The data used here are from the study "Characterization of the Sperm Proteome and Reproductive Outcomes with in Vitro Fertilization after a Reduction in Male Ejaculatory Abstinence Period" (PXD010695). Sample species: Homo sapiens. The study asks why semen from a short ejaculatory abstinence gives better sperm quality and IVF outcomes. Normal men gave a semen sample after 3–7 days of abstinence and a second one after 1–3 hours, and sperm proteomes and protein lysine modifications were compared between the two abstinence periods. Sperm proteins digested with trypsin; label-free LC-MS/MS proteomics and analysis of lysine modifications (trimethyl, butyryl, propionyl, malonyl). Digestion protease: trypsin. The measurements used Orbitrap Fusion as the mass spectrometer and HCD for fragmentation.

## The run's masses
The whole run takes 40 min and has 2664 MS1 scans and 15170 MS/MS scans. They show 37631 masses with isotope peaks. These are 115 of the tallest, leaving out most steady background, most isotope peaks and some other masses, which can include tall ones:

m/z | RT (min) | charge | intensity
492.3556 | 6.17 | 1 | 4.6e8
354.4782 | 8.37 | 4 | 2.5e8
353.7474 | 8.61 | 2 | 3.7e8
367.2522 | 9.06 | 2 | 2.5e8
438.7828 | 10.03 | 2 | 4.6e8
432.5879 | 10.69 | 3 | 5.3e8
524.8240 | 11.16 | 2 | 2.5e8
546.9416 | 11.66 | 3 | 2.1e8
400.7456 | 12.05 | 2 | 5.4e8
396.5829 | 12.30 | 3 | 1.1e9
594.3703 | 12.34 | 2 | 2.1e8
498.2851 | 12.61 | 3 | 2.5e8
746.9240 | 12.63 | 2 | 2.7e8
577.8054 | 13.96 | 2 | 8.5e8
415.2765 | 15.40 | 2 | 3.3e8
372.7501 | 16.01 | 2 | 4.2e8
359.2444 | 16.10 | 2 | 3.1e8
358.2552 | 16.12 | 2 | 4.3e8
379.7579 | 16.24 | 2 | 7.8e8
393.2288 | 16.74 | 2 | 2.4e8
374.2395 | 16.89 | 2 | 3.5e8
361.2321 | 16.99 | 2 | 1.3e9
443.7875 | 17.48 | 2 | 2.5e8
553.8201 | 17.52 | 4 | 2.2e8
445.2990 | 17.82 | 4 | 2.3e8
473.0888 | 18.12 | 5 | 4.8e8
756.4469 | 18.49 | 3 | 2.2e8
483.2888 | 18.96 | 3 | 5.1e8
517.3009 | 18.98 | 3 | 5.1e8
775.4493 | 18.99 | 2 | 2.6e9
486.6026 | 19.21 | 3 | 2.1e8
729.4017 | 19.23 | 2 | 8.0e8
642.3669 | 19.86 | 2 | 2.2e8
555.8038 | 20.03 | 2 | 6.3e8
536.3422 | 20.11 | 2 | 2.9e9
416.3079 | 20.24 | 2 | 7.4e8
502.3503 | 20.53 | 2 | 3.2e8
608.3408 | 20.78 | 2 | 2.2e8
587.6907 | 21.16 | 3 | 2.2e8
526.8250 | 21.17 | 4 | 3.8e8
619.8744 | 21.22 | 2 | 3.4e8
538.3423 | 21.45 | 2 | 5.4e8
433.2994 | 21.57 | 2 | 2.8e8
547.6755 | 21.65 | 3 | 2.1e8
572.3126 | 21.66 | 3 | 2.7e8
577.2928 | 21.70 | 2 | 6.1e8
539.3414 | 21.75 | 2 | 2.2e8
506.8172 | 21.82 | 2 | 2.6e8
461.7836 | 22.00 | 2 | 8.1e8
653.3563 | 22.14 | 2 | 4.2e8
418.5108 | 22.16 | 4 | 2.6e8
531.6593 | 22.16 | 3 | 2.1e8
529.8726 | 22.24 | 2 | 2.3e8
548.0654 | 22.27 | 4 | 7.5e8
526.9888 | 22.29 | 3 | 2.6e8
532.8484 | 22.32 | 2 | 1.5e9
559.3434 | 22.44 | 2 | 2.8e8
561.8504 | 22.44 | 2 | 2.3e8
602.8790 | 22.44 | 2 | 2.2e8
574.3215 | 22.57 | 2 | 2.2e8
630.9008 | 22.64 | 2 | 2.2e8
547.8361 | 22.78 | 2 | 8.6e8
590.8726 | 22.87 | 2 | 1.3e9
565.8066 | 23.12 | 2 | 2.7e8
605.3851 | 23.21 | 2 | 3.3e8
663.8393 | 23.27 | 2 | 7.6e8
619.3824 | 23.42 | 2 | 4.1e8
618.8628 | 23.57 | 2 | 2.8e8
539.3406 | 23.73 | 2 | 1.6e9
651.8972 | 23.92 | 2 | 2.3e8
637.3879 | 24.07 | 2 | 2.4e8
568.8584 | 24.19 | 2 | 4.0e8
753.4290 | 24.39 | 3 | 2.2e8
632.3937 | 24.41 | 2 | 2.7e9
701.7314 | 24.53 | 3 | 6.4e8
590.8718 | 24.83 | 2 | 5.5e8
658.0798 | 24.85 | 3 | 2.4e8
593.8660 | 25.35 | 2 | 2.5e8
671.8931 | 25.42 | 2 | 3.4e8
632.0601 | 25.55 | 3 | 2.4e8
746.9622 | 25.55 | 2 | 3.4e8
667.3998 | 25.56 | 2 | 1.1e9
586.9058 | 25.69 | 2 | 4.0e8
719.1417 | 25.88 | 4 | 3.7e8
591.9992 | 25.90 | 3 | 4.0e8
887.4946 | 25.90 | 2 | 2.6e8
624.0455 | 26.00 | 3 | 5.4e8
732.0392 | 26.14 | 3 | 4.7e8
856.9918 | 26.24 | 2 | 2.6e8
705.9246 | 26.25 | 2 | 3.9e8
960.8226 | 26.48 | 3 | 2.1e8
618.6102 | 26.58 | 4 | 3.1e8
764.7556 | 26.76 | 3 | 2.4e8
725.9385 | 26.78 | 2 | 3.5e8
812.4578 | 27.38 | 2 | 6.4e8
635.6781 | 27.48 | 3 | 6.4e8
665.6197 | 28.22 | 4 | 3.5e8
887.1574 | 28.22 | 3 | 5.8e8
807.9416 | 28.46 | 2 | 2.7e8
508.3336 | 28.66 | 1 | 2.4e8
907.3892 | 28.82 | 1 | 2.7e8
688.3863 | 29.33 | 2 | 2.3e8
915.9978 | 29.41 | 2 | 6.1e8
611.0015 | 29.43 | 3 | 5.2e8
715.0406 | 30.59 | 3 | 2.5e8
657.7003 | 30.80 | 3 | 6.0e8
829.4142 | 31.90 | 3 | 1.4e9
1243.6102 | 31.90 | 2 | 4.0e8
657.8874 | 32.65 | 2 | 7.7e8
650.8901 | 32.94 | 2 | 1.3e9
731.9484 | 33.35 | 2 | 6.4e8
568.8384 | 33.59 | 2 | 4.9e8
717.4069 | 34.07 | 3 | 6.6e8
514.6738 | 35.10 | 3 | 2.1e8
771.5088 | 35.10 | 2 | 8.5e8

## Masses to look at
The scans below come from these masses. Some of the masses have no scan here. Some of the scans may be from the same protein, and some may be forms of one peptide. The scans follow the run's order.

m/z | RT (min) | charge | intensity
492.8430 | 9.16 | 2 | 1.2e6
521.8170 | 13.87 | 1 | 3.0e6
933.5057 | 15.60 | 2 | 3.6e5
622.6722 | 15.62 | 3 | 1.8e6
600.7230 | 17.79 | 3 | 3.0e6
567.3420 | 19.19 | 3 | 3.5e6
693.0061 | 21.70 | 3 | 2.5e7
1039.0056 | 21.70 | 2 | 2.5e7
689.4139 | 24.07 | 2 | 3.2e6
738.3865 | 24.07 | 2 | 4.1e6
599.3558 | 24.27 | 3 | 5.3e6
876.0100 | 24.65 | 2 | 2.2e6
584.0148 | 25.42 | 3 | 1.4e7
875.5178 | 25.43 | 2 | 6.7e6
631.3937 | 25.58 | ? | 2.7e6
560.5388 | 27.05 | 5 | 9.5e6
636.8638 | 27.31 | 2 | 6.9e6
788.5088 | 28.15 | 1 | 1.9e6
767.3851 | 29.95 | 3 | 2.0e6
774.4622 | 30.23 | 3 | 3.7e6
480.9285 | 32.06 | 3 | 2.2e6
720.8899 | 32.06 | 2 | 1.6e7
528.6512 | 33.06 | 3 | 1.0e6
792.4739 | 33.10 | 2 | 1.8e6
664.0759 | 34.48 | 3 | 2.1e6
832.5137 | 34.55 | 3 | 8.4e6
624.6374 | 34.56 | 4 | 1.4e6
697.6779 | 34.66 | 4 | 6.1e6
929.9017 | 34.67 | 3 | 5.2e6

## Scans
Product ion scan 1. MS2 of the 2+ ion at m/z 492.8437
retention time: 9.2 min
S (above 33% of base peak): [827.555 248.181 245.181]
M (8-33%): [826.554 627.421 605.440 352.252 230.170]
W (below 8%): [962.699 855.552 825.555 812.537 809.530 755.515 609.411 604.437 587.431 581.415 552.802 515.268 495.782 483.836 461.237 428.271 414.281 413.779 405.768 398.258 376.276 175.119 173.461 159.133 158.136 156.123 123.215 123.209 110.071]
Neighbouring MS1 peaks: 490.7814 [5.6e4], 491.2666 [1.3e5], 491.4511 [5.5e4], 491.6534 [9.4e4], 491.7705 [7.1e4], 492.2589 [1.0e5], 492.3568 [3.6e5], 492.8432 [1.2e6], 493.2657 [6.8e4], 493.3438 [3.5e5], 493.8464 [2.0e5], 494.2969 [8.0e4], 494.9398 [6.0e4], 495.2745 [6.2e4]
Candidate: no peptide assigned

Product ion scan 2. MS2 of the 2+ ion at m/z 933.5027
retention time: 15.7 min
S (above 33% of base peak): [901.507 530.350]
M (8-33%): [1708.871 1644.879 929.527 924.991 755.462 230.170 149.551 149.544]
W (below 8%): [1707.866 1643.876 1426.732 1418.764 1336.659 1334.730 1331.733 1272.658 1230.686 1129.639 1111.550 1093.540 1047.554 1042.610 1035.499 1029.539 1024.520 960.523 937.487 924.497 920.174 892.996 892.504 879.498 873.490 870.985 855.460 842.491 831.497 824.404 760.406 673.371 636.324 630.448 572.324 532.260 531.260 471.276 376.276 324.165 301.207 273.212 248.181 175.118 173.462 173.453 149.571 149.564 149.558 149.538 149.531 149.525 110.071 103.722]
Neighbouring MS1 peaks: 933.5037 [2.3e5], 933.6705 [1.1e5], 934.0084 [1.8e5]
Candidate: [TMT6plex]-AM[Oxidation]STTSISSPQPGK[TMT6plex] (99%)
Source protein: Drebrin-like protein (DBNL, Q9UJU6)
Peak annotations: 901.507 p-CH4SO++; 530.350 y3+; 230.170 intact tag; 755.462 y5+; 929.527 y7+; 924.991 p-NH3++; 1047.554 b9-CH4SO+; 937.487 b7+; 1272.658 b11-CH4SO+; 301.207 b1+; 1336.659 b11+; 842.491 y6+; 376.276 y1+; 924.497 p-H2O++; 873.490 b7-CH4SO+; 960.523 b8-CH4SO+; 1024.520 b8+; 760.406 b6-CH4SO+; 1111.550 b9+; 1129.639 y9+; 824.404 b6+; 1418.764 y12+; 673.371 b5-CH4SO+; 1331.733 y11+; 273.212 a1+; 1042.610 y8+; 1230.686 y10+; 471.276 b3-CH4SO+; 1426.732 b13-CH4SO+; 1093.540 b9-H2O+; 572.324 b4-CH4SO+; 636.324 b4+

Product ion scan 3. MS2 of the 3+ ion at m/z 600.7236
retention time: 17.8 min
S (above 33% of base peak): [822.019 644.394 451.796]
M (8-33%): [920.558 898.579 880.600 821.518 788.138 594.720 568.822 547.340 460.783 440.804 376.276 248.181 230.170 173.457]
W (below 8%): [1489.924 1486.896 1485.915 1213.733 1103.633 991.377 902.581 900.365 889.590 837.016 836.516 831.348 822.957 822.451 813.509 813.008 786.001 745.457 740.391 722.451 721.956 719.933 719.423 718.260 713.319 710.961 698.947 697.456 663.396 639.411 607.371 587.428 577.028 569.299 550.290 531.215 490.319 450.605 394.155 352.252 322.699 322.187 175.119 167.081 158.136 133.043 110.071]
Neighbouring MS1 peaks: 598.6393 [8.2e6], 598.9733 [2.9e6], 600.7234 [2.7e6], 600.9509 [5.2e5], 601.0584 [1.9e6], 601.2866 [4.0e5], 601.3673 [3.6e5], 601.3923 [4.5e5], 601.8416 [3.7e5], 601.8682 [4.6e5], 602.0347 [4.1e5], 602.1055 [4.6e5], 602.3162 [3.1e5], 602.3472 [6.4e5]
Candidate: [TMT6plex]-K[TMT6plex]AFDK[TMT6plex]FK[TMT6plex] (75%)
Source protein: DnaJ homolog subfamily C member 2 (DNAJC2, Q99543), if the peptide is right
Peak annotations: 230.170 intact tag; 376.276 y1+; 460.783 b4++; 920.558 b4+; 440.804 y3++; 594.720 p-H2O+++; 880.600 y3+; 587.428 b1+; 607.371 y6++; 1213.733 y6+; 639.411 b5++

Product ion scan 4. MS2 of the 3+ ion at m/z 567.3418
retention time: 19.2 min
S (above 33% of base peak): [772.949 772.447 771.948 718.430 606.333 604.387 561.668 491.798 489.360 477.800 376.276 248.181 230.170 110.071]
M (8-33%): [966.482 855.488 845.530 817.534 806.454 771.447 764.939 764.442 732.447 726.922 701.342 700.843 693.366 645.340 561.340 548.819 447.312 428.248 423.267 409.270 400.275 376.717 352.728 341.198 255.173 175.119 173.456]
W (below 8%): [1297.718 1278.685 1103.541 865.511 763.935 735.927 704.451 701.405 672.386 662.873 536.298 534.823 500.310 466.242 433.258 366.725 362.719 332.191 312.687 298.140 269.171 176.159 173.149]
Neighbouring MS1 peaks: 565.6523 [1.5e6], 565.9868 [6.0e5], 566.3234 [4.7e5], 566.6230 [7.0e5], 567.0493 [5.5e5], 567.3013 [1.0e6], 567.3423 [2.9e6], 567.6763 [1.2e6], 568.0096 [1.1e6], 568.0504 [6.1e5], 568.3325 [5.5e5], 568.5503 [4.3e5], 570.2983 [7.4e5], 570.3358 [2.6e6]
Candidate: unassigned

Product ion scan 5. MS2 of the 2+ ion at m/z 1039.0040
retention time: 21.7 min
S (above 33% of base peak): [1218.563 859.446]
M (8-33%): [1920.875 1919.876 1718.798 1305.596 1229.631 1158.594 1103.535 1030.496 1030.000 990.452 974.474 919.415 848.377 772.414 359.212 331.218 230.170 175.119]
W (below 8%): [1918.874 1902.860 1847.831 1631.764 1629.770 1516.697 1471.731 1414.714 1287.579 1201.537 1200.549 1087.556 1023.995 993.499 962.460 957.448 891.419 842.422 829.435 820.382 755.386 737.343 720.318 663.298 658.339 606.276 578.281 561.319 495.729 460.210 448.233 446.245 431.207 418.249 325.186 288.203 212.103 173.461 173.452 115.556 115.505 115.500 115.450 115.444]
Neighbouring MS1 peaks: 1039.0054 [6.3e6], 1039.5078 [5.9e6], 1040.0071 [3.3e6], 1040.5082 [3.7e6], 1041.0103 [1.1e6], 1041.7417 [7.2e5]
Candidate: [TMT6plex]-ESC[Carbamidomethyl]GGQAAIDSPNLC[Carbamidomethyl]LR (99%)
Source protein: Transmembrane protein 190 (TMEM190, Q8WZ59)
Peak annotations: 859.446 y7+; 1218.563 b10+; 990.452 b8+; 1030.496 p-NH3++; 848.377 b6+; 919.415 b7+; 359.212 b1+; 230.170 intact tag; 974.474 y8+; 1103.535 b9+; 772.414 y6+; 1158.594 y10+; 175.119 y1+; 1305.596 b11+; 1718.798 y16+; 1229.631 y11+; 1030.000 p-H2O++; 331.218 a1+; 1471.731 y14+; 606.276 b3+; 446.245 b2+; 1087.556 y9+; 720.318 b5+; 820.382 a6+; 663.298 b4+; 578.281 a3+; 1631.764 y15+; 842.422 y7-NH3+; 431.207 y3-NH3+; 755.386 y6-NH3+; 1414.714 y13+; 448.233 y3+; 212.103 internal PN; 891.419 a7+; 1516.697 b13+; 288.203 y2+; 418.249 a2+; 561.319 y4+; 962.460 a8+; 1201.537 b10-NH3+; 1629.770 b14+; 658.339 y5-NH3+; 957.448 y8-NH3+; 1287.579 b11-H2O+; 325.186 internal PNL; 1200.549 b10-H2O+

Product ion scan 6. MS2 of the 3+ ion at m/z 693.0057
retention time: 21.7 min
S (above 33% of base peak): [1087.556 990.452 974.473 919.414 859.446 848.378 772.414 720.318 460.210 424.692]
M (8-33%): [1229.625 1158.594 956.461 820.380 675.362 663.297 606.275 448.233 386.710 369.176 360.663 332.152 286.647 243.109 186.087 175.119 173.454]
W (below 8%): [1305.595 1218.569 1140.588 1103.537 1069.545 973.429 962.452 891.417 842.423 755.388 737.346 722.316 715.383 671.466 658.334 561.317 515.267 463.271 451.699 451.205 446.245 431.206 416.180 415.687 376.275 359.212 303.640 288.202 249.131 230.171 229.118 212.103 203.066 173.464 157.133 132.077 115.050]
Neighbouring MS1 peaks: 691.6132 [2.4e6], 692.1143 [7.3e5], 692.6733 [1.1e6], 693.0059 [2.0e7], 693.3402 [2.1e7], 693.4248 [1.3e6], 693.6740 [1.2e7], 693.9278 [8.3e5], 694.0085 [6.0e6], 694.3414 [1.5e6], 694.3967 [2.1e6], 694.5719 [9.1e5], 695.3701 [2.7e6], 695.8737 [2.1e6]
The same neutral mass as scan 5, in a different charge state and at about the same time. The peaks in common include scan 5's y3+, y4+, y6+, y7+, y8+, y9+, y10+ and y11+.
Candidate: [TMT6plex]-ESC[Carbamidomethyl]GGQAAIDSPNLC[Carbamidomethyl]LR (99%)
Source protein: Transmembrane protein 190 (TMEM190, Q8WZ59)
Peak annotations: 974.473 y8+; 859.446 y7+; 848.378 b6+; 772.414 y6+; 990.452 b8+; 1087.556 y9+; 919.414 b7+; 720.318 b5+; 663.297 b4+; 606.275 b3+; 1158.594 y10+; 186.087 internal GQ; 820.380 a6+; 956.461 y8-H2O+; 175.119 y1+; 386.710 y6++; 243.109 internal GGQ; 1229.625 y11+; 675.362 y5+; 448.233 y3+; 212.103 internal PN; 446.245 b2+; 561.317 y4+; 230.171 intact tag; 962.452 a8+; 1218.569 b10+; 755.388 y6-NH3+; 973.429 b8-NH3+; 1069.545 y9-H2O+; 229.118 internal ID; 288.202 y2+; 359.212 b1+; 891.417 a7+; 1140.588 y10-H2O+; 658.334 y5-NH3+; 115.050 internal GG; 203.066 internal DS; 842.423 y7-NH3+; 1103.537 b9+; 431.206 y3-NH3+; 1305.595 b11+

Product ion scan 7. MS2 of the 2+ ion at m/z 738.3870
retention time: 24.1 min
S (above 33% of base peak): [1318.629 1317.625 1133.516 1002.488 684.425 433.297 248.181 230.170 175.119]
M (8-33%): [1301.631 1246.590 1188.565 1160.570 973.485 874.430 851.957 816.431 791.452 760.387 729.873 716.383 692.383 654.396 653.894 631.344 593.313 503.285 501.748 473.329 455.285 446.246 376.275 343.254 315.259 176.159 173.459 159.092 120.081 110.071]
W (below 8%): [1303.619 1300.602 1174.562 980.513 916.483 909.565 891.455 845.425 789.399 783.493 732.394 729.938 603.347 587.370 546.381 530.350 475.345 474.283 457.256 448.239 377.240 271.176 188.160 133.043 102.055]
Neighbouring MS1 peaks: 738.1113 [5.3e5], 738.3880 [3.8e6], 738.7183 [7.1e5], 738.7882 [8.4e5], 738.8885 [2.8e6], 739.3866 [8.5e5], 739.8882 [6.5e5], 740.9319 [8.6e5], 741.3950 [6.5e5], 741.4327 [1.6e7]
Candidate: [TMT6plex]-LC[Carbamidomethyl]QENQWLR (99%)
Source protein: Kinesin light chain 1 (KLC1, Q07866) (or a close relative)
Peak annotations: 230.170 intact tag; 1002.488 b6+; 175.119 y1+; 1133.516 y8+; 159.092 imm(W); 760.387 b4+; 343.254 b1+; 716.383 y5+; 729.873 p-NH3++; 315.259 a1+; 874.430 b5+; 503.285 b2+; 1188.565 b7+; 973.485 y7+; 631.344 b3+; 1160.570 a7+; 271.176 y2-NH3+; 845.425 y6+; 102.055 imm(E); 474.283 y3+; 133.043 imm(C(cam)); 732.394 a4+; 603.347 a3+; 457.256 y3-NH3+

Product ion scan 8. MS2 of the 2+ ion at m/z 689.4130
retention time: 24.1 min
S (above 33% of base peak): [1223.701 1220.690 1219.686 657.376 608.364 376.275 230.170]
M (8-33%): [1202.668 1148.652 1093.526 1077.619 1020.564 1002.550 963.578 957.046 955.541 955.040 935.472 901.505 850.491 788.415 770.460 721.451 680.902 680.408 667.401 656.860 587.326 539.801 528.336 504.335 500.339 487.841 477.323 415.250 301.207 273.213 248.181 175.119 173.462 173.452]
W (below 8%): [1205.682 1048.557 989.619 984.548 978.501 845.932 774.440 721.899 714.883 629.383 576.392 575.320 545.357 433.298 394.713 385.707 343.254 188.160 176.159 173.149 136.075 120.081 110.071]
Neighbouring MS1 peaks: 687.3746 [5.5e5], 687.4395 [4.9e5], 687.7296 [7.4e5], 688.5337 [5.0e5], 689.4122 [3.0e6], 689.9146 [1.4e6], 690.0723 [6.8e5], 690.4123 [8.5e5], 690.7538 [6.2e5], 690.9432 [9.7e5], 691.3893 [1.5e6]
Candidate: [TMT6plex]-ANLEIMTK[TMT6plex] (99%)
Source protein: HLA class II histocompatibility antigen, DR alpha chain (HLA-DRA, P01903)
Peak annotations: 230.170 intact tag; 657.376 b4+; 376.275 y1+; 608.364 y3+; 770.460 b5+; 850.491 y5+; 680.902 p-NH3++; 721.451 y4+; 1077.619 y7+; 301.207 b1+; 415.250 b2+; 901.505 b6+; 477.323 y2+; 528.336 b3+; 273.213 a1+; 680.408 p-H2O++; 963.578 y6+; 1002.550 b7+; 500.339 a3+; 629.383 a4+; 984.548 b7-H2O+

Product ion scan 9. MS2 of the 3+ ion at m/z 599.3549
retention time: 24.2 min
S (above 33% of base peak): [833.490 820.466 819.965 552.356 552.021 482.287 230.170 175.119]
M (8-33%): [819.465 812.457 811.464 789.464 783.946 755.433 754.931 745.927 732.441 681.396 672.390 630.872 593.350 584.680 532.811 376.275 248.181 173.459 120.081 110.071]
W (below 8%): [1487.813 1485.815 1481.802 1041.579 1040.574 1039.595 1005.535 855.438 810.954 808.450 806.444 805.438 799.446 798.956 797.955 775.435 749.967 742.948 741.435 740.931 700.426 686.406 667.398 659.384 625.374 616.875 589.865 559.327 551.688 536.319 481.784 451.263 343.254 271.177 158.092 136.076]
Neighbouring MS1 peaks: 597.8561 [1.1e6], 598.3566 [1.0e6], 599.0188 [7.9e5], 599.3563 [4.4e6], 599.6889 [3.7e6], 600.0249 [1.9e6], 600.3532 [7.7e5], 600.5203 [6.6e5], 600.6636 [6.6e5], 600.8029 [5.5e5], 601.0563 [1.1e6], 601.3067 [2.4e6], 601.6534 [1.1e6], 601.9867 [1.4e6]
Candidate: [TMT6plex]-GFK[TMT6plex]GDTPVTFIR (99%)
Source protein: Cilia- and flagella-associated protein 70 (CFAP70, Q5T0N1)
Peak annotations: 482.287 b5++; 833.490 y7+; 175.119 y1+; 230.170 intact tag; 681.396 b9++; 672.390 b9-H2O++; 630.872 b8++; 532.811 b6++; 755.433 y11++; 754.931 b10++; 120.081 imm(F); 732.441 y6+; 745.927 b10-H2O++; 811.464 b11++; 593.350 p-H2O+++; 271.177 y2-NH3+; 1005.535 y9+; 536.319 y4+; 158.092 y1-NH3+

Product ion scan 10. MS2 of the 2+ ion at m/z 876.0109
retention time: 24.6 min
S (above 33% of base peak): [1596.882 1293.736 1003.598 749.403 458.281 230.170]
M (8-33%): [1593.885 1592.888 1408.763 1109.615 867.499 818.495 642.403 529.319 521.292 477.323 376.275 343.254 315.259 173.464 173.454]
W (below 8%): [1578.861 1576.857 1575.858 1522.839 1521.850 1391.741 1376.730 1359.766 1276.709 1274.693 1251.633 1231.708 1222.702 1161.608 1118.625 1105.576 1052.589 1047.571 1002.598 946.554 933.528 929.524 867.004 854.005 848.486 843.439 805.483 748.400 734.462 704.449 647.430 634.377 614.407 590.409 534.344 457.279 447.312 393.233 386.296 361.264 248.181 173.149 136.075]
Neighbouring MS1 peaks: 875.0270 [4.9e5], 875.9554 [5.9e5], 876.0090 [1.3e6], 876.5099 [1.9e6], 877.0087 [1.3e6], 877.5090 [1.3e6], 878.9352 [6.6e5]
Candidate: [TMT6plex]-LN[Deamidated]AIYQNNLTK[TMT6plex] (99%)
Source protein: Glutathione reductase, mitochondrial (GSR, P00390)
Peak annotations: 458.281 b2+; 1293.736 y9+; 230.170 intact tag; 376.275 y1+; 343.254 b1+; 867.499 p-NH3++; 1408.763 y10+; 477.323 y2+; 1109.615 y7+; 529.319 b3+; 315.259 a1+; 818.495 y5+; 642.403 b4+; 1222.702 y8+; 1276.709 y9-NH3+; 704.449 y4+; 946.554 y6+; 590.409 y3+; 1274.693 b9+; 1161.608 b8+; 867.004 p-H2O++; 933.528 b6+; 1391.741 y10-NH3+; 614.407 a4+; 136.075 imm(Y); 1047.571 b7+; 929.524 y6-NH3+

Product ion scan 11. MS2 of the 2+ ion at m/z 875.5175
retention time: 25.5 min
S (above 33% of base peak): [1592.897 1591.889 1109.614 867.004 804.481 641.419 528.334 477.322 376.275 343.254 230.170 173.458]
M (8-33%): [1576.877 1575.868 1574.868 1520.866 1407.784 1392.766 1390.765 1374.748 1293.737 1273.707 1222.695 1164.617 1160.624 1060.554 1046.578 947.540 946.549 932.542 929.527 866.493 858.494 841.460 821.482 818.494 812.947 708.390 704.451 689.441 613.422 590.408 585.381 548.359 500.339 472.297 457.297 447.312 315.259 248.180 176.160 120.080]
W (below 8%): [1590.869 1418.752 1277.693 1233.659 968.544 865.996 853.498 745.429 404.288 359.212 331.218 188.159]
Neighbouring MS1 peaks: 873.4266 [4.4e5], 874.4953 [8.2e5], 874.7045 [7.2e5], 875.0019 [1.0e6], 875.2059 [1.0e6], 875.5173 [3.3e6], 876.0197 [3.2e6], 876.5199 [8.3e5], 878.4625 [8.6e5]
Against scan 10, this peptide measures about 0.99 Da lighter. The peaks in common include that scan's y2+, y3+, y4+, y5+, y6+, y7+, y8+ and y9+. Moved by the same mass: that scan's b2+ to 457.297, b3+ to 528.334, b4+ to 641.419, b6+ to 932.542, b7+ to 1046.578.
Candidate: [TMT6plex]-LNAIYQNNLTK[TMT6plex] (99%)
Source protein: Glutathione reductase, mitochondrial (GSR, P00390)
Peak annotations: 230.170 intact tag; 867.004 p-NH3++; 1109.614 y7+; 528.334 b3+; 641.419 b4+; 376.275 y1+; 804.481 b5+; 477.322 y2+; 343.254 b1+; 818.494 y5+; 946.549 y6+; 457.297 b2+; 1407.784 y10+; 932.542 b6+; 1160.624 b8+; 1222.695 y8+; 500.339 a3+; 590.408 y3+; 315.259 a1+; 704.451 y4+; 1273.707 b9+; 1374.748 b10+; 1293.737 y9+; 1046.578 b7+; 613.422 a4+; 1390.765 y10-NH3+; 929.527 y6-NH3+

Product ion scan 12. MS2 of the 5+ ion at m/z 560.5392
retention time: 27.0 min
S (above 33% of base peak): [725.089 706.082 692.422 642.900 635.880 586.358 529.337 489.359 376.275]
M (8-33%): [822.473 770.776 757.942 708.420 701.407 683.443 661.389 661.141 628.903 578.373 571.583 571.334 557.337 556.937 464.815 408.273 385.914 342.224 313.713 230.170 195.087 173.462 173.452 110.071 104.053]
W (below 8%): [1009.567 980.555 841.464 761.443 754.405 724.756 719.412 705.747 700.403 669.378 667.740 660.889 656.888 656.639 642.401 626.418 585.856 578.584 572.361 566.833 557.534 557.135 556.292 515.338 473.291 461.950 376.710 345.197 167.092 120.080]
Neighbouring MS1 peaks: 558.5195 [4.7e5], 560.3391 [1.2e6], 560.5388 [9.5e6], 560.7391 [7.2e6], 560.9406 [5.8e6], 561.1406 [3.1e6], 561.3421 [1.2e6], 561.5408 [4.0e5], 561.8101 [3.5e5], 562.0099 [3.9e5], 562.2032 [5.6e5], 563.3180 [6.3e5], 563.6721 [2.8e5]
Candidate: [TMT6plex]-DIK[TMT6plex]LENLMLDK[TMT6plex]DGHIK[TMT6plex] (50%); alternatively [TMT6plex]-DLK[TMT6plex]LENLMLDK[TMT6plex]DGHIK[TMT6plex] (50%)
The I/L forms fit the peaks equally well.
Source protein: RAC-alpha serine/threonine-protein kinase (AKT1, P31749) (or a close relative)
Peak annotations under the best match: 586.358 b6++; 376.275 y1+; 489.359 y2+; 642.900 b7++; 692.422 y8++; 725.089 b13+++; 706.082 b12+++; 635.880 y7++; 529.337 b5++; 757.942 y9++; 110.071 imm(H); 708.420 b8++; 342.224 y4++; 230.170 intact tag; 408.273 b3++; 313.713 y3++; 822.473 b10++; 464.815 b4++; 385.914 y6+++; 556.937 p-H2O^5; 557.337 p-NH3^5 iso1; 195.087 internal GH; 683.443 y4+; 104.053 imm(M); 770.776 b14+++; 701.407 internal LDK[TMT6plex]D; 557.135 p-NH3^5; 557.534 p-NH3^5 iso2; 667.740 b11+++; 345.197 b1+; 167.092 internal GH-CO; 626.418 y3+; 461.950 y8+++; 473.291 internal DK[TMT6plex]

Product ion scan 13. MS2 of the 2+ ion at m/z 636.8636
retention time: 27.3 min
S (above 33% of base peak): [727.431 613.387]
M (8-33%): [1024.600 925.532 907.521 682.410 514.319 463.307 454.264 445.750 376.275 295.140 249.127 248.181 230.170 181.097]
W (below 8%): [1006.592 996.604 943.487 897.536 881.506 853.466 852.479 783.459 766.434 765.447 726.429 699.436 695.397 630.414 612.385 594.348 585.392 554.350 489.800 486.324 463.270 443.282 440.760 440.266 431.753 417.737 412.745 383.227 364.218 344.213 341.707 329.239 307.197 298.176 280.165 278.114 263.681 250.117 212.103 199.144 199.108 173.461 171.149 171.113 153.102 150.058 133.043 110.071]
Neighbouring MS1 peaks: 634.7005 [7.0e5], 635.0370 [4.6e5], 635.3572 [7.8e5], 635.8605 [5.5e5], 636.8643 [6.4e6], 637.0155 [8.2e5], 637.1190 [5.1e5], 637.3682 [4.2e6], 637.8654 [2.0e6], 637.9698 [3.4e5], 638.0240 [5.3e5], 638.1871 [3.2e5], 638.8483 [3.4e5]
Candidate: [TMT6plex]-VNAVNPTVVM (99%)
Source protein: L-xylulose reductase (DCXR, Q7Z4W1)
Peak annotations: 727.431 b5+; 613.387 b4+; 181.097 internal PT-H2O; 514.319 b3+; 907.521 b7-H2O+; 925.532 b7+; 249.127 y2+; 230.170 intact tag; 1024.600 b8+; 150.058 y1+; 171.113 internal AV; 1006.592 b8-H2O+; 585.392 a4+; 699.436 a5+; 280.165 internal PTV-H2O; 443.282 b2+; 996.604 a8+; 199.108 internal PT; 171.149 internal VV-CO; 212.103 internal NP; 199.144 internal VV; 329.239 b1+; 486.324 a3+; 298.176 internal PTV; 897.536 a7+

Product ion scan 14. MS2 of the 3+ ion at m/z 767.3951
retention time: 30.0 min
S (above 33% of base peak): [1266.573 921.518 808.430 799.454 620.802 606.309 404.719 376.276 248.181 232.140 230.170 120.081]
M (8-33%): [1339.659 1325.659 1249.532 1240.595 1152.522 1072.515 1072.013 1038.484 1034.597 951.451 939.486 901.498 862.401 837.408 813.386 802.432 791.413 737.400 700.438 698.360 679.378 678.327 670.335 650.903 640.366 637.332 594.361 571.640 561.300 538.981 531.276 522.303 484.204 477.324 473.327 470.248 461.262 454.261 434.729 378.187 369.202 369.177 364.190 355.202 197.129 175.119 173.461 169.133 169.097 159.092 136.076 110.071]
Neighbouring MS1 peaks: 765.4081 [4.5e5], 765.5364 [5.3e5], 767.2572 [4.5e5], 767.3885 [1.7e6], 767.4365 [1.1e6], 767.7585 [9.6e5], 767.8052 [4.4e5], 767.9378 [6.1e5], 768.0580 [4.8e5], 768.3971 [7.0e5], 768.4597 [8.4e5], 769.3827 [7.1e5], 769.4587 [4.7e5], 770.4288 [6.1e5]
Candidate: [TMT6plex]-HSPWALLNNSNAEDSFLR (99%)
Source protein: Leucine-rich repeat-containing protein 43 (LRRC43, Q8N309)
Peak annotations: 404.719 b5++; 808.430 b5+; 230.170 intact tag; 120.081 imm(F); 921.518 b6+; 1266.573 y11+; 1038.484 y9+; 110.071 imm(H); 522.303 y4+; 461.262 b6++; 369.202 b4++; 951.451 y8+; 454.261 b2+; 1152.522 y10+; 175.119 y1+; 837.408 y7+; 1249.532 y11-NH3+; 737.400 b4+; 159.092 imm(W); 637.332 y5+; 1034.597 b7+

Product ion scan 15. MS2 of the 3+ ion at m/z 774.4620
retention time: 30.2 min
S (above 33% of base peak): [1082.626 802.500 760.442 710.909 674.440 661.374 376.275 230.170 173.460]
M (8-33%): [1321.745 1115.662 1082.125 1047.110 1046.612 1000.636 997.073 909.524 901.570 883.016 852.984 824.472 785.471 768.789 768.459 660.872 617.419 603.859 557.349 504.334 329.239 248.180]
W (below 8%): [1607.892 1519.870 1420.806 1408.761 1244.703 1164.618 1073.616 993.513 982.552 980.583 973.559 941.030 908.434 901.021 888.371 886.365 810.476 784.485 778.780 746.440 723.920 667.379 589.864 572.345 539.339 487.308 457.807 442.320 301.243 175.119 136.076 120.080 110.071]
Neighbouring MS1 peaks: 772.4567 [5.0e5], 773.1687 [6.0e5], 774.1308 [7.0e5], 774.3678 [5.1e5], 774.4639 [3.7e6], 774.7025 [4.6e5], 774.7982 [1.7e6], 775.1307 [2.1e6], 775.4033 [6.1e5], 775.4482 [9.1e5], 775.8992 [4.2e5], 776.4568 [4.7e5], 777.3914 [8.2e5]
Candidate: [TMT6plex]-VLDK[TMT6plex]YEDVVQGLQK[TMT6plex] (99%)
Source protein: Periplakin (PPL, O60437)
Peak annotations: 661.374 b7++; 760.442 b9++; 674.440 y4+; 230.170 intact tag; 710.909 b8++; 802.500 y5+; 376.275 y1+; 768.789 p-NH3+++; 1000.636 y7+; 883.016 y11++; 824.472 b10++; 557.349 b3+; 504.334 y2+; 852.984 b11++; 901.570 y6+; 768.459 p-H2O+++; 329.239 b1+; 603.859 b6++; 997.073 y13++; 909.524 b12++; 785.471 y5-NH3+; 1321.745 b7+; 1115.662 y8+; 617.419 y3+; 973.559 b13++; 301.243 a1+; 442.320 b2+; 539.339 b5++; 1420.806 b8+; 457.807 b4++; 136.076 imm(Y); 487.308 y2-NH3+; 1519.870 b9+; 1244.703 y9+

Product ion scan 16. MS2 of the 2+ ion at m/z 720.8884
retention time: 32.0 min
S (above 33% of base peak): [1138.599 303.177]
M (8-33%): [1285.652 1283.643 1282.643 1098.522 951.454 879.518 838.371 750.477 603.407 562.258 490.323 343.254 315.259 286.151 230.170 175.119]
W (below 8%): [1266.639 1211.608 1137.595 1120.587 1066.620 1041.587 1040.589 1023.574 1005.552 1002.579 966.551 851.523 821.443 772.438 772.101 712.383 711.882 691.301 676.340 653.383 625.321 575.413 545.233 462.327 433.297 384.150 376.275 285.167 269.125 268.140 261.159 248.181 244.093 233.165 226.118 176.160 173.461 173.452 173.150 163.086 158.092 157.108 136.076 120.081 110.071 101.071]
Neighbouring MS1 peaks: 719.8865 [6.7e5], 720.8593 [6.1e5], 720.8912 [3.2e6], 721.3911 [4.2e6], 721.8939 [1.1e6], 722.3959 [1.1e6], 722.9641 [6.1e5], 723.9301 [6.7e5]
Candidate: [TMT6plex]-LFLFESGDQR (99%)
Source protein: Cilia- and flagella-associated protein 57 (CFAP57, Q96MR6)
Peak annotations: 303.177 y2+; 1138.599 b8+; 230.170 intact tag; 343.254 b1+; 490.323 b2+; 1098.522 y9+; 603.407 b3+; 879.518 b5+; 750.477 b4+; 315.259 a1+; 175.119 y1+; 562.258 y5+; 951.454 y8+; 286.151 y2-NH3+; 838.371 y7+; 120.081 imm(F); 966.551 b6+; 285.167 y2-H2O+; 1023.574 b7+; 712.383 p-H2O++ iso1; 691.301 y6+; 575.413 a3+; 462.327 a2+; 711.882 p-H2O++; 851.523 a5+; 158.092 y1-NH3+; 244.093 internal DQ; 233.165 internal FL-CO; 261.159 internal FL; 1120.587 b8-H2O+; 157.108 y1-H2O+; 101.071 imm(Q); 545.233 y5-NH3+; 1005.552 b7-H2O+

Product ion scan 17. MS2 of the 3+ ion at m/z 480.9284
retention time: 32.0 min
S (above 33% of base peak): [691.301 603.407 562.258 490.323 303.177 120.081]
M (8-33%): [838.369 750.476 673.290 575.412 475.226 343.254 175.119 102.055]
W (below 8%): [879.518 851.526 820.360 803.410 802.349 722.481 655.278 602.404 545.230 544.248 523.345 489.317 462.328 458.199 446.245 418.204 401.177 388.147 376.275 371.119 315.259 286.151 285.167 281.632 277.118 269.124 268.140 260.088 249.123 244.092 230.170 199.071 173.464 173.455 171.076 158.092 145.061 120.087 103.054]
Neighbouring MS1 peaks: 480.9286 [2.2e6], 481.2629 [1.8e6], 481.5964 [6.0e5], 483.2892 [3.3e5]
Same neutral mass as scan 16, at another charge and at about the same time. Recurring here: scan 16's b3+, b4+, b5+, y1+, y2+, y5+, y6+ and y7+.
Candidate: [TMT6plex]-LFLFESGDQR (99%)
Source protein: Cilia- and flagella-associated protein 57 (CFAP57, Q96MR6)
Peak annotations: 603.407 b3+; 120.081 imm(F); 490.323 b2+; 303.177 y2+; 562.258 y5+; 691.301 y6+; 750.476 b4+; 343.254 b1+; 475.226 y4+; 673.290 y6-H2O+; 575.412 a3+; 102.055 imm(E); 838.369 y7+; 175.119 y1+; 286.151 y2-NH3+; 230.170 intact tag; 462.328 a2+; 722.481 a4+; 879.518 b5+; 277.118 internal FE; 315.259 a1+; 249.123 internal FE-CO; 418.204 y3+; 544.248 y5-H2O+; 545.230 y5-NH3+; 285.167 y2-H2O+; 820.360 y7-H2O+; 458.199 y4-NH3+; 145.061 internal SG; 851.526 a5+; 281.632 y5++; 158.092 y1-NH3+; 401.177 y3-NH3+; 260.088 internal SGD; 388.147 internal SGDQ; 244.092 internal DQ

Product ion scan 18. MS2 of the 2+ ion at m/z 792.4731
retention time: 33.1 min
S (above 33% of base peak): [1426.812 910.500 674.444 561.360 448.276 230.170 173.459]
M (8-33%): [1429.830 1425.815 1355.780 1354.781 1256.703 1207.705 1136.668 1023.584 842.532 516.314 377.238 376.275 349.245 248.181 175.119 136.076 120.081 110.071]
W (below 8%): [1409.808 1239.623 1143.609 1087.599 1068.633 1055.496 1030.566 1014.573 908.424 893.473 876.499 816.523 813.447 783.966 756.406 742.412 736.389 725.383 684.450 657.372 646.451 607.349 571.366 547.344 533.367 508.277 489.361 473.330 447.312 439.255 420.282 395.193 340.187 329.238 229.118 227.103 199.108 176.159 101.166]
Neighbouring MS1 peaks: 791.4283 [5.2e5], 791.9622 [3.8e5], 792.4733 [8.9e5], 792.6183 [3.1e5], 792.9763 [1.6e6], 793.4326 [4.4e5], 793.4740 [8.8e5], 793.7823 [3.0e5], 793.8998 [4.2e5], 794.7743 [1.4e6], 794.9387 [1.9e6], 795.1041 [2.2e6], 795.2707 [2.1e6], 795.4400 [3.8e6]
Candidate: [TMT6plex]-FALIPAPELVER (99%)
Source protein: Kelch-like protein 14 (KLHL14, Q9P2G3)
Peak annotations: 910.500 y8+; 561.360 b3+; 674.444 b4+; 230.170 intact tag; 448.276 b2+; 1207.705 y11+; 175.119 y1+; 377.238 b1+; 1136.668 y10+; 1023.584 y9+; 842.532 b6+; 516.314 y4+; 349.245 a1+; 120.081 imm(F); 646.451 a4+; 227.103 internal PE; 533.367 a3+; 893.473 y8-NH3+; 420.282 a2+; 1068.633 b8+; 395.193 internal PAPE; 742.412 y6+; 508.277 internal PAPEL; 813.447 y7+; 340.187 internal PEL; 725.383 y6-NH3+; 229.118 internal VE; 607.349 internal PAPELV; 199.108 internal PE-CO; 439.255 internal PELV; 783.966 p-NH3++

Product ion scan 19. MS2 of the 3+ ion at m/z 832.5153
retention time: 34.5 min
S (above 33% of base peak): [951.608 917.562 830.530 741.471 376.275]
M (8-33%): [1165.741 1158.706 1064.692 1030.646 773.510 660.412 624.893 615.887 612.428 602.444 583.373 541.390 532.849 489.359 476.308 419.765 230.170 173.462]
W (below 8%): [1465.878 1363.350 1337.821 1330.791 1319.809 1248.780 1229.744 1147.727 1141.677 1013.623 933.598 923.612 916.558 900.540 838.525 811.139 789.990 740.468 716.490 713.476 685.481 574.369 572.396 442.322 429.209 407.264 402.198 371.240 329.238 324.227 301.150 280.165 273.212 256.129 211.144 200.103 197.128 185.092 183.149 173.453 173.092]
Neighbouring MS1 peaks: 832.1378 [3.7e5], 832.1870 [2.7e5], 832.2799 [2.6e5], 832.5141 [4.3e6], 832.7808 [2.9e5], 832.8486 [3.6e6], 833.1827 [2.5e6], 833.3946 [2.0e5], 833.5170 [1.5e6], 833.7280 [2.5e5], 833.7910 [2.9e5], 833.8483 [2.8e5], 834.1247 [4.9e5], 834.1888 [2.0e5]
Candidate: [TMT6plex]-VLVAEPLLTTAQISGGNLLK[TMT6plex] (99%)
Source protein: Cilia- and flagella-associated protein 70 (CFAP70, Q5T0N1)
Peak annotations: 741.471 b5+; 917.562 y7+; 951.608 b7+; 830.530 y6+; 376.275 y1+; 489.359 y2+; 1064.692 b8+; 1030.646 y8+; 612.428 b4+; 773.510 y5+; 541.390 b3+; 230.170 intact tag; 1158.706 y9+; 602.444 y3+; 1165.741 b9+; 900.540 y7-NH3+; 716.490 y4+; 1229.744 y10+; 442.322 b2+; 1141.677 y9-NH3+; 183.149 internal PL-CO; 301.150 internal TAQ; 1319.809 b11-H2O+; 200.103 internal AQ; 1248.780 b10-H2O+; 838.525 b6+; 211.144 internal PL; 1337.821 b11+; 933.598 b7-H2O+; 1465.878 b12+; 713.476 a5+; 329.238 b1+; 1147.727 b9-H2O+; 1013.623 y8-NH3+; 324.227 internal PLL; 1330.791 y11+; 923.612 a7+; 402.198 internal TTAQ; 173.092 internal TA

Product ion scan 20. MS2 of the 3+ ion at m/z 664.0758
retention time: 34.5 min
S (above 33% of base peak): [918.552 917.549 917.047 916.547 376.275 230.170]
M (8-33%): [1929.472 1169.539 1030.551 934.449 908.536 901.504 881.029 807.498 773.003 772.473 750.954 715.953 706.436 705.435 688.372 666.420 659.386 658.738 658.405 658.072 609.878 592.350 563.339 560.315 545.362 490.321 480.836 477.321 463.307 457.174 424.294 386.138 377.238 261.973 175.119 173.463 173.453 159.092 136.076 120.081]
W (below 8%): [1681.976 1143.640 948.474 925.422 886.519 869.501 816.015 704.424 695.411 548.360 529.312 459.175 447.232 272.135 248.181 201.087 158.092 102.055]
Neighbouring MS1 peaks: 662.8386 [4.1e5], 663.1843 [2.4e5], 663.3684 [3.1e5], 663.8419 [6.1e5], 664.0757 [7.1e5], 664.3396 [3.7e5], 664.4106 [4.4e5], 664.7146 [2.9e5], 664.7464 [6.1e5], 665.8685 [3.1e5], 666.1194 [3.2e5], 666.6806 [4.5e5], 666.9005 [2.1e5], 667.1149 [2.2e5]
Candidate: [TMT6plex]-FLK[TMT6plex]LEELVLSANR (99%)
Source protein: Leucine-rich repeat-containing protein 43 (LRRC43, Q8N309)
Peak annotations: 230.170 intact tag; 609.878 b6++; 666.420 b7++; 715.953 b8++; 658.738 p-NH3+++ iso1; 175.119 y1+; 120.081 imm(F); 658.405 p-NH3+++; 772.473 y7+; 908.536 b12++; 545.362 b5++; 560.315 y5+; 901.504 y8+; 807.498 y12++; 659.386 y6+; 490.321 b2+; 658.072 p-H2O+++; 377.238 b1+; 424.294 b3++; 750.954 y11++; 1030.551 y9+; 480.836 b4++; 447.232 y4+; 1143.640 y10+; 158.092 y1-NH3+; 816.015 b10++; 272.135 y2-NH3+; 102.055 imm(E)

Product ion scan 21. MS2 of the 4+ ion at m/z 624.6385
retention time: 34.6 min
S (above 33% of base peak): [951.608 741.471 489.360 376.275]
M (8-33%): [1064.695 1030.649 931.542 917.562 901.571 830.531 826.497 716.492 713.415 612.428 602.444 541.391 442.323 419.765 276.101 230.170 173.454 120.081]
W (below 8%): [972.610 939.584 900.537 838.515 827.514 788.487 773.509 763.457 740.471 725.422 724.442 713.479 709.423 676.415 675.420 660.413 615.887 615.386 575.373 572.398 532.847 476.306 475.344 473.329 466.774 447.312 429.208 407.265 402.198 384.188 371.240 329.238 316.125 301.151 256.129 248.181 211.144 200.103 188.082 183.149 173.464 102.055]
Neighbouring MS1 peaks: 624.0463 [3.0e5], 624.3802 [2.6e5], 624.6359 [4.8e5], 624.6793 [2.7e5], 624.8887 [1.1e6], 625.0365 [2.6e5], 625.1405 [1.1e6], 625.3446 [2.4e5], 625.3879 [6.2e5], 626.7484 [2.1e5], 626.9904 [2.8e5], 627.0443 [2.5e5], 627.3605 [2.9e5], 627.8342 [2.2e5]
The same neutral mass as scan 19, in a different charge state and at about the same time. Recurring here: that scan's y1+, y2+, y3+, y4+, y5+, y6+, y7+ and y8+.
Candidate: [TMT6plex]-VLVAEPLLTTAQISGGNLLK[TMT6plex] (99%)
Source protein: Cilia- and flagella-associated protein 70 (CFAP70, Q5T0N1)
Peak annotations: 741.471 b5+; 489.360 y2+; 376.275 y1+; 951.608 b7+; 917.562 y7+; 612.428 b4+; 541.391 b3+; 830.531 y6+; 602.444 y3+; 230.170 intact tag; 1064.695 b8+; 716.492 y4+; 1030.649 y8+; 442.323 b2+; 900.537 y7-NH3+; 102.055 imm(E); 183.149 internal PL-CO; 211.144 internal PL; 773.509 y5+; 402.198 internal TTAQ; 301.151 internal TAQ; 316.125 internal SGGN; 200.103 internal AQ; 713.479 a5+; 329.238 b1+

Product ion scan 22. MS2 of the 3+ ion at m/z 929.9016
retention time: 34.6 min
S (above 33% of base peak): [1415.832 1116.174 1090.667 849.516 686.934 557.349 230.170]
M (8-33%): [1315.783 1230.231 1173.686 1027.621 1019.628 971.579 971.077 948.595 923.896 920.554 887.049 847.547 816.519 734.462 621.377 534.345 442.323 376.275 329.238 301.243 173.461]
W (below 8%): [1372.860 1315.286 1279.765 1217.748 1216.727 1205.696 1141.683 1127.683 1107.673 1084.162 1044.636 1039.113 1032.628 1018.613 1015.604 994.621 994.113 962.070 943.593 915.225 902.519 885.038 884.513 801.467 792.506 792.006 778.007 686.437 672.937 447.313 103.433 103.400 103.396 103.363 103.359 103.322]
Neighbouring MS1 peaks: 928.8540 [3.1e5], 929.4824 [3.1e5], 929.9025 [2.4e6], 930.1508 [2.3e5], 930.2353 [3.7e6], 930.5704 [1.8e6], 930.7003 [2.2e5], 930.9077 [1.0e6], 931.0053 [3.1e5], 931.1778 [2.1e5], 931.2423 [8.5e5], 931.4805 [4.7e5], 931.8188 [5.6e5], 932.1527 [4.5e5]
Candidate: [TMT6plex]-VIDPFTIK[TMT6plex]PLDAATIISSAK[TMT6plex] (99%)
Source protein: Transketolase-like protein 2 (TKTL2, Q9H0I9)
Peak annotations: 557.349 b3+; 1116.174 y17++; 849.516 b11++; 686.934 b8++; 230.170 intact tag; 1415.832 y12+; 1090.667 y9+; 329.238 b1+; 621.377 y4+; 734.462 y5+; 887.049 y13++; 971.579 b14++ iso1; 816.519 internal PFTIK[TMT6plex]; 920.554 b13++; 376.275 y1+; 948.595 y7+; 534.345 y3+; 442.323 b2+; 971.077 b14++; 923.896 p-H2O+++; 301.243 a1+; 1019.628 y8+; 1173.686 y18++; 1230.231 y19++; 1027.621 b15++; 847.547 y6+; 1205.696 y10+; 885.038 b12++; 1084.162 b16++; 447.313 y2+; 902.519 b6+; 1015.604 b7+; 994.621 y15++ iso1; 962.070 b14-H2O++; 943.593 y14++; 792.506 b10++ iso1; 1018.613 b15-H2O++; 994.113 y15++; 801.467 b5+; 792.006 b10++; 1372.860 b8+; 1127.683 b17++; 884.513 b6-H2O+

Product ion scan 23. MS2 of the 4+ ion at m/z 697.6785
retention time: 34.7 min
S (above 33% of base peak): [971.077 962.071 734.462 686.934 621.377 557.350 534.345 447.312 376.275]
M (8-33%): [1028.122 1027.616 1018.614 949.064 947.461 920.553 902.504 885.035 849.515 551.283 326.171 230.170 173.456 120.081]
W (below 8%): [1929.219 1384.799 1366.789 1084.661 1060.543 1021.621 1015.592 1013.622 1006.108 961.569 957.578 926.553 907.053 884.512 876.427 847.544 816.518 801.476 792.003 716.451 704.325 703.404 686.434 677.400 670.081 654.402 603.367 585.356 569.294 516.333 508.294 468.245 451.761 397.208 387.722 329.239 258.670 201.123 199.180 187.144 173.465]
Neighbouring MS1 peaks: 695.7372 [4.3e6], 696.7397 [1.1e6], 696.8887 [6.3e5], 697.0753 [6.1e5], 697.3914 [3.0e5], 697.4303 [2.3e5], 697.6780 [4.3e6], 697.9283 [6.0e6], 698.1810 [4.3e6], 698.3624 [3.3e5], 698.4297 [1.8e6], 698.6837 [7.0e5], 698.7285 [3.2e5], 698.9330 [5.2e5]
The same neutral mass as scan 22, in a different charge state and at about the same time. Shared peaks include scan 22's b14++, b15++, y1+, y2+, y3+, y4+, y5+ and y6+.
Candidate: [TMT6plex]-VIDPFTIK[TMT6plex]PLDAATIISSAK[TMT6plex] (99%)
Source protein: Transketolase-like protein 2 (TKTL2, Q9H0I9)
Peak annotations: 686.934 b8++; 621.377 y4+; 962.071 b14-H2O++; 971.077 b14++; 534.345 y3+; 447.312 y2+; 734.462 y5+; 557.350 b3+; 376.275 y1+; 920.553 b13++; 849.515 b11++; 1028.122 b15++ iso1; 885.035 b12++; 230.170 intact tag; 1027.616 b15++; 1018.614 b15-H2O++; 120.081 imm(F); 326.171 internal IDP; 397.208 internal PLDA; 654.402 b4+; 329.239 b1+; 816.518 internal PFTIK[TMT6plex]; 801.476 b5+; 603.367 y4-H2O+; 847.544 y6+; 792.003 b10++; 884.512 b6-H2O+; 569.294 internal PLDAAT; 468.245 internal PLDAA; 516.333 y3-H2O+; 716.451 y5-H2O+; 201.123 internal IS; 258.670 y3-H2O++

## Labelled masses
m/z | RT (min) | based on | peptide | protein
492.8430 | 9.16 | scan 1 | unknown | -
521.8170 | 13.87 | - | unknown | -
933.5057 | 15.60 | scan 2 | [TMT6plex]-AM[Oxidation]STTSISSPQPGK[TMT6plex] | DBNL
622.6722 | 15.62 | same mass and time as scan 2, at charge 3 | [TMT6plex]-AM[Oxidation]STTSISSPQPGK[TMT6plex] | DBNL
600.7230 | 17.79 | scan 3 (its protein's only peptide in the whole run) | [TMT6plex]-K[TMT6plex]AFDK[TMT6plex]FK[TMT6plex] (uncertain) | DNAJC2, if the peptide is right (rests on one peptide)
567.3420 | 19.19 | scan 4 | unknown | -
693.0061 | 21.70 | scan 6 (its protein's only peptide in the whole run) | [TMT6plex]-ESC[Carbamidomethyl]GGQAAIDSPNLC[Carbamidomethyl]LR | TMEM190 (rests on one peptide)
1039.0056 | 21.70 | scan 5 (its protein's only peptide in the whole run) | [TMT6plex]-ESC[Carbamidomethyl]GGQAAIDSPNLC[Carbamidomethyl]LR | TMEM190 (rests on one peptide)
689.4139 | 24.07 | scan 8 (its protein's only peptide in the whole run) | [TMT6plex]-ANLEIMTK[TMT6plex] | HLA-DRA (rests on one peptide)
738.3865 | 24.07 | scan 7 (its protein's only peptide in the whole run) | [TMT6plex]-LC[Carbamidomethyl]QENQWLR | KLC1 (or a close relative) (rests on one peptide)
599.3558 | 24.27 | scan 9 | [TMT6plex]-GFK[TMT6plex]GDTPVTFIR | CFAP70
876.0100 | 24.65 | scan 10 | [TMT6plex]-LN[Deamidated]AIYQNNLTK[TMT6plex] | GSR
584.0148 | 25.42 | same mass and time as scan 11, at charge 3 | [TMT6plex]-LNAIYQNNLTK[TMT6plex] | GSR
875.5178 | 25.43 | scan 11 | [TMT6plex]-LNAIYQNNLTK[TMT6plex] | GSR
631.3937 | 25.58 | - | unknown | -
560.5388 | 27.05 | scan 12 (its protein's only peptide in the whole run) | [TMT6plex]-DIK[TMT6plex]LENLMLDK[TMT6plex]DGHIK[TMT6plex] (I or L uncertain) | AKT1 (or a close relative) (rests on one peptide)
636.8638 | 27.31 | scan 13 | [TMT6plex]-VNAVNPTVVM | DCXR
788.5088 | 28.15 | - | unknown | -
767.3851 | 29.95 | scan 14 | [TMT6plex]-HSPWALLNNSNAEDSFLR | LRRC43
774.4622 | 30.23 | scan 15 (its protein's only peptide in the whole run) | [TMT6plex]-VLDK[TMT6plex]YEDVVQGLQK[TMT6plex] | PPL (rests on one peptide)
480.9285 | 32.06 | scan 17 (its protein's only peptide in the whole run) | [TMT6plex]-LFLFESGDQR | CFAP57 (rests on one peptide)
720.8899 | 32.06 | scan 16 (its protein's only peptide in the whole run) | [TMT6plex]-LFLFESGDQR | CFAP57 (rests on one peptide)
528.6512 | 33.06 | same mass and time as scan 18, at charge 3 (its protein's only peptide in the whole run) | [TMT6plex]-FALIPAPELVER | KLHL14 (rests on one peptide)
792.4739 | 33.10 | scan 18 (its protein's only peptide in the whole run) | [TMT6plex]-FALIPAPELVER | KLHL14 (rests on one peptide)
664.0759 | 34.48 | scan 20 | [TMT6plex]-FLK[TMT6plex]LEELVLSANR | LRRC43
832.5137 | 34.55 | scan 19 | [TMT6plex]-VLVAEPLLTTAQISGGNLLK[TMT6plex] | CFAP70
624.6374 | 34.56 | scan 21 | [TMT6plex]-VLVAEPLLTTAQISGGNLLK[TMT6plex] | CFAP70
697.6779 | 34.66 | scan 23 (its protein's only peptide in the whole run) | [TMT6plex]-VIDPFTIK[TMT6plex]PLDAATIISSAK[TMT6plex] | TKTL2 (rests on one peptide)
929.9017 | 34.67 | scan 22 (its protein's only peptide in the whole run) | [TMT6plex]-VIDPFTIK[TMT6plex]PLDAATIISSAK[TMT6plex] | TKTL2 (rests on one peptide)

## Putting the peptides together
- Scans 9, 19 and 21: 2 peptides of Cilia- and flagella-associated protein 70 (CFAP70, Q5T0N1). These scans cover residues 23-34 and 151-170 of its 1121 residues.
- Scans 14 and 20: 2 peptides of Leucine-rich repeat-containing protein 43 (LRRC43, Q8N309). These scans cover residues 92-109 and 148-160 of its 656 residues.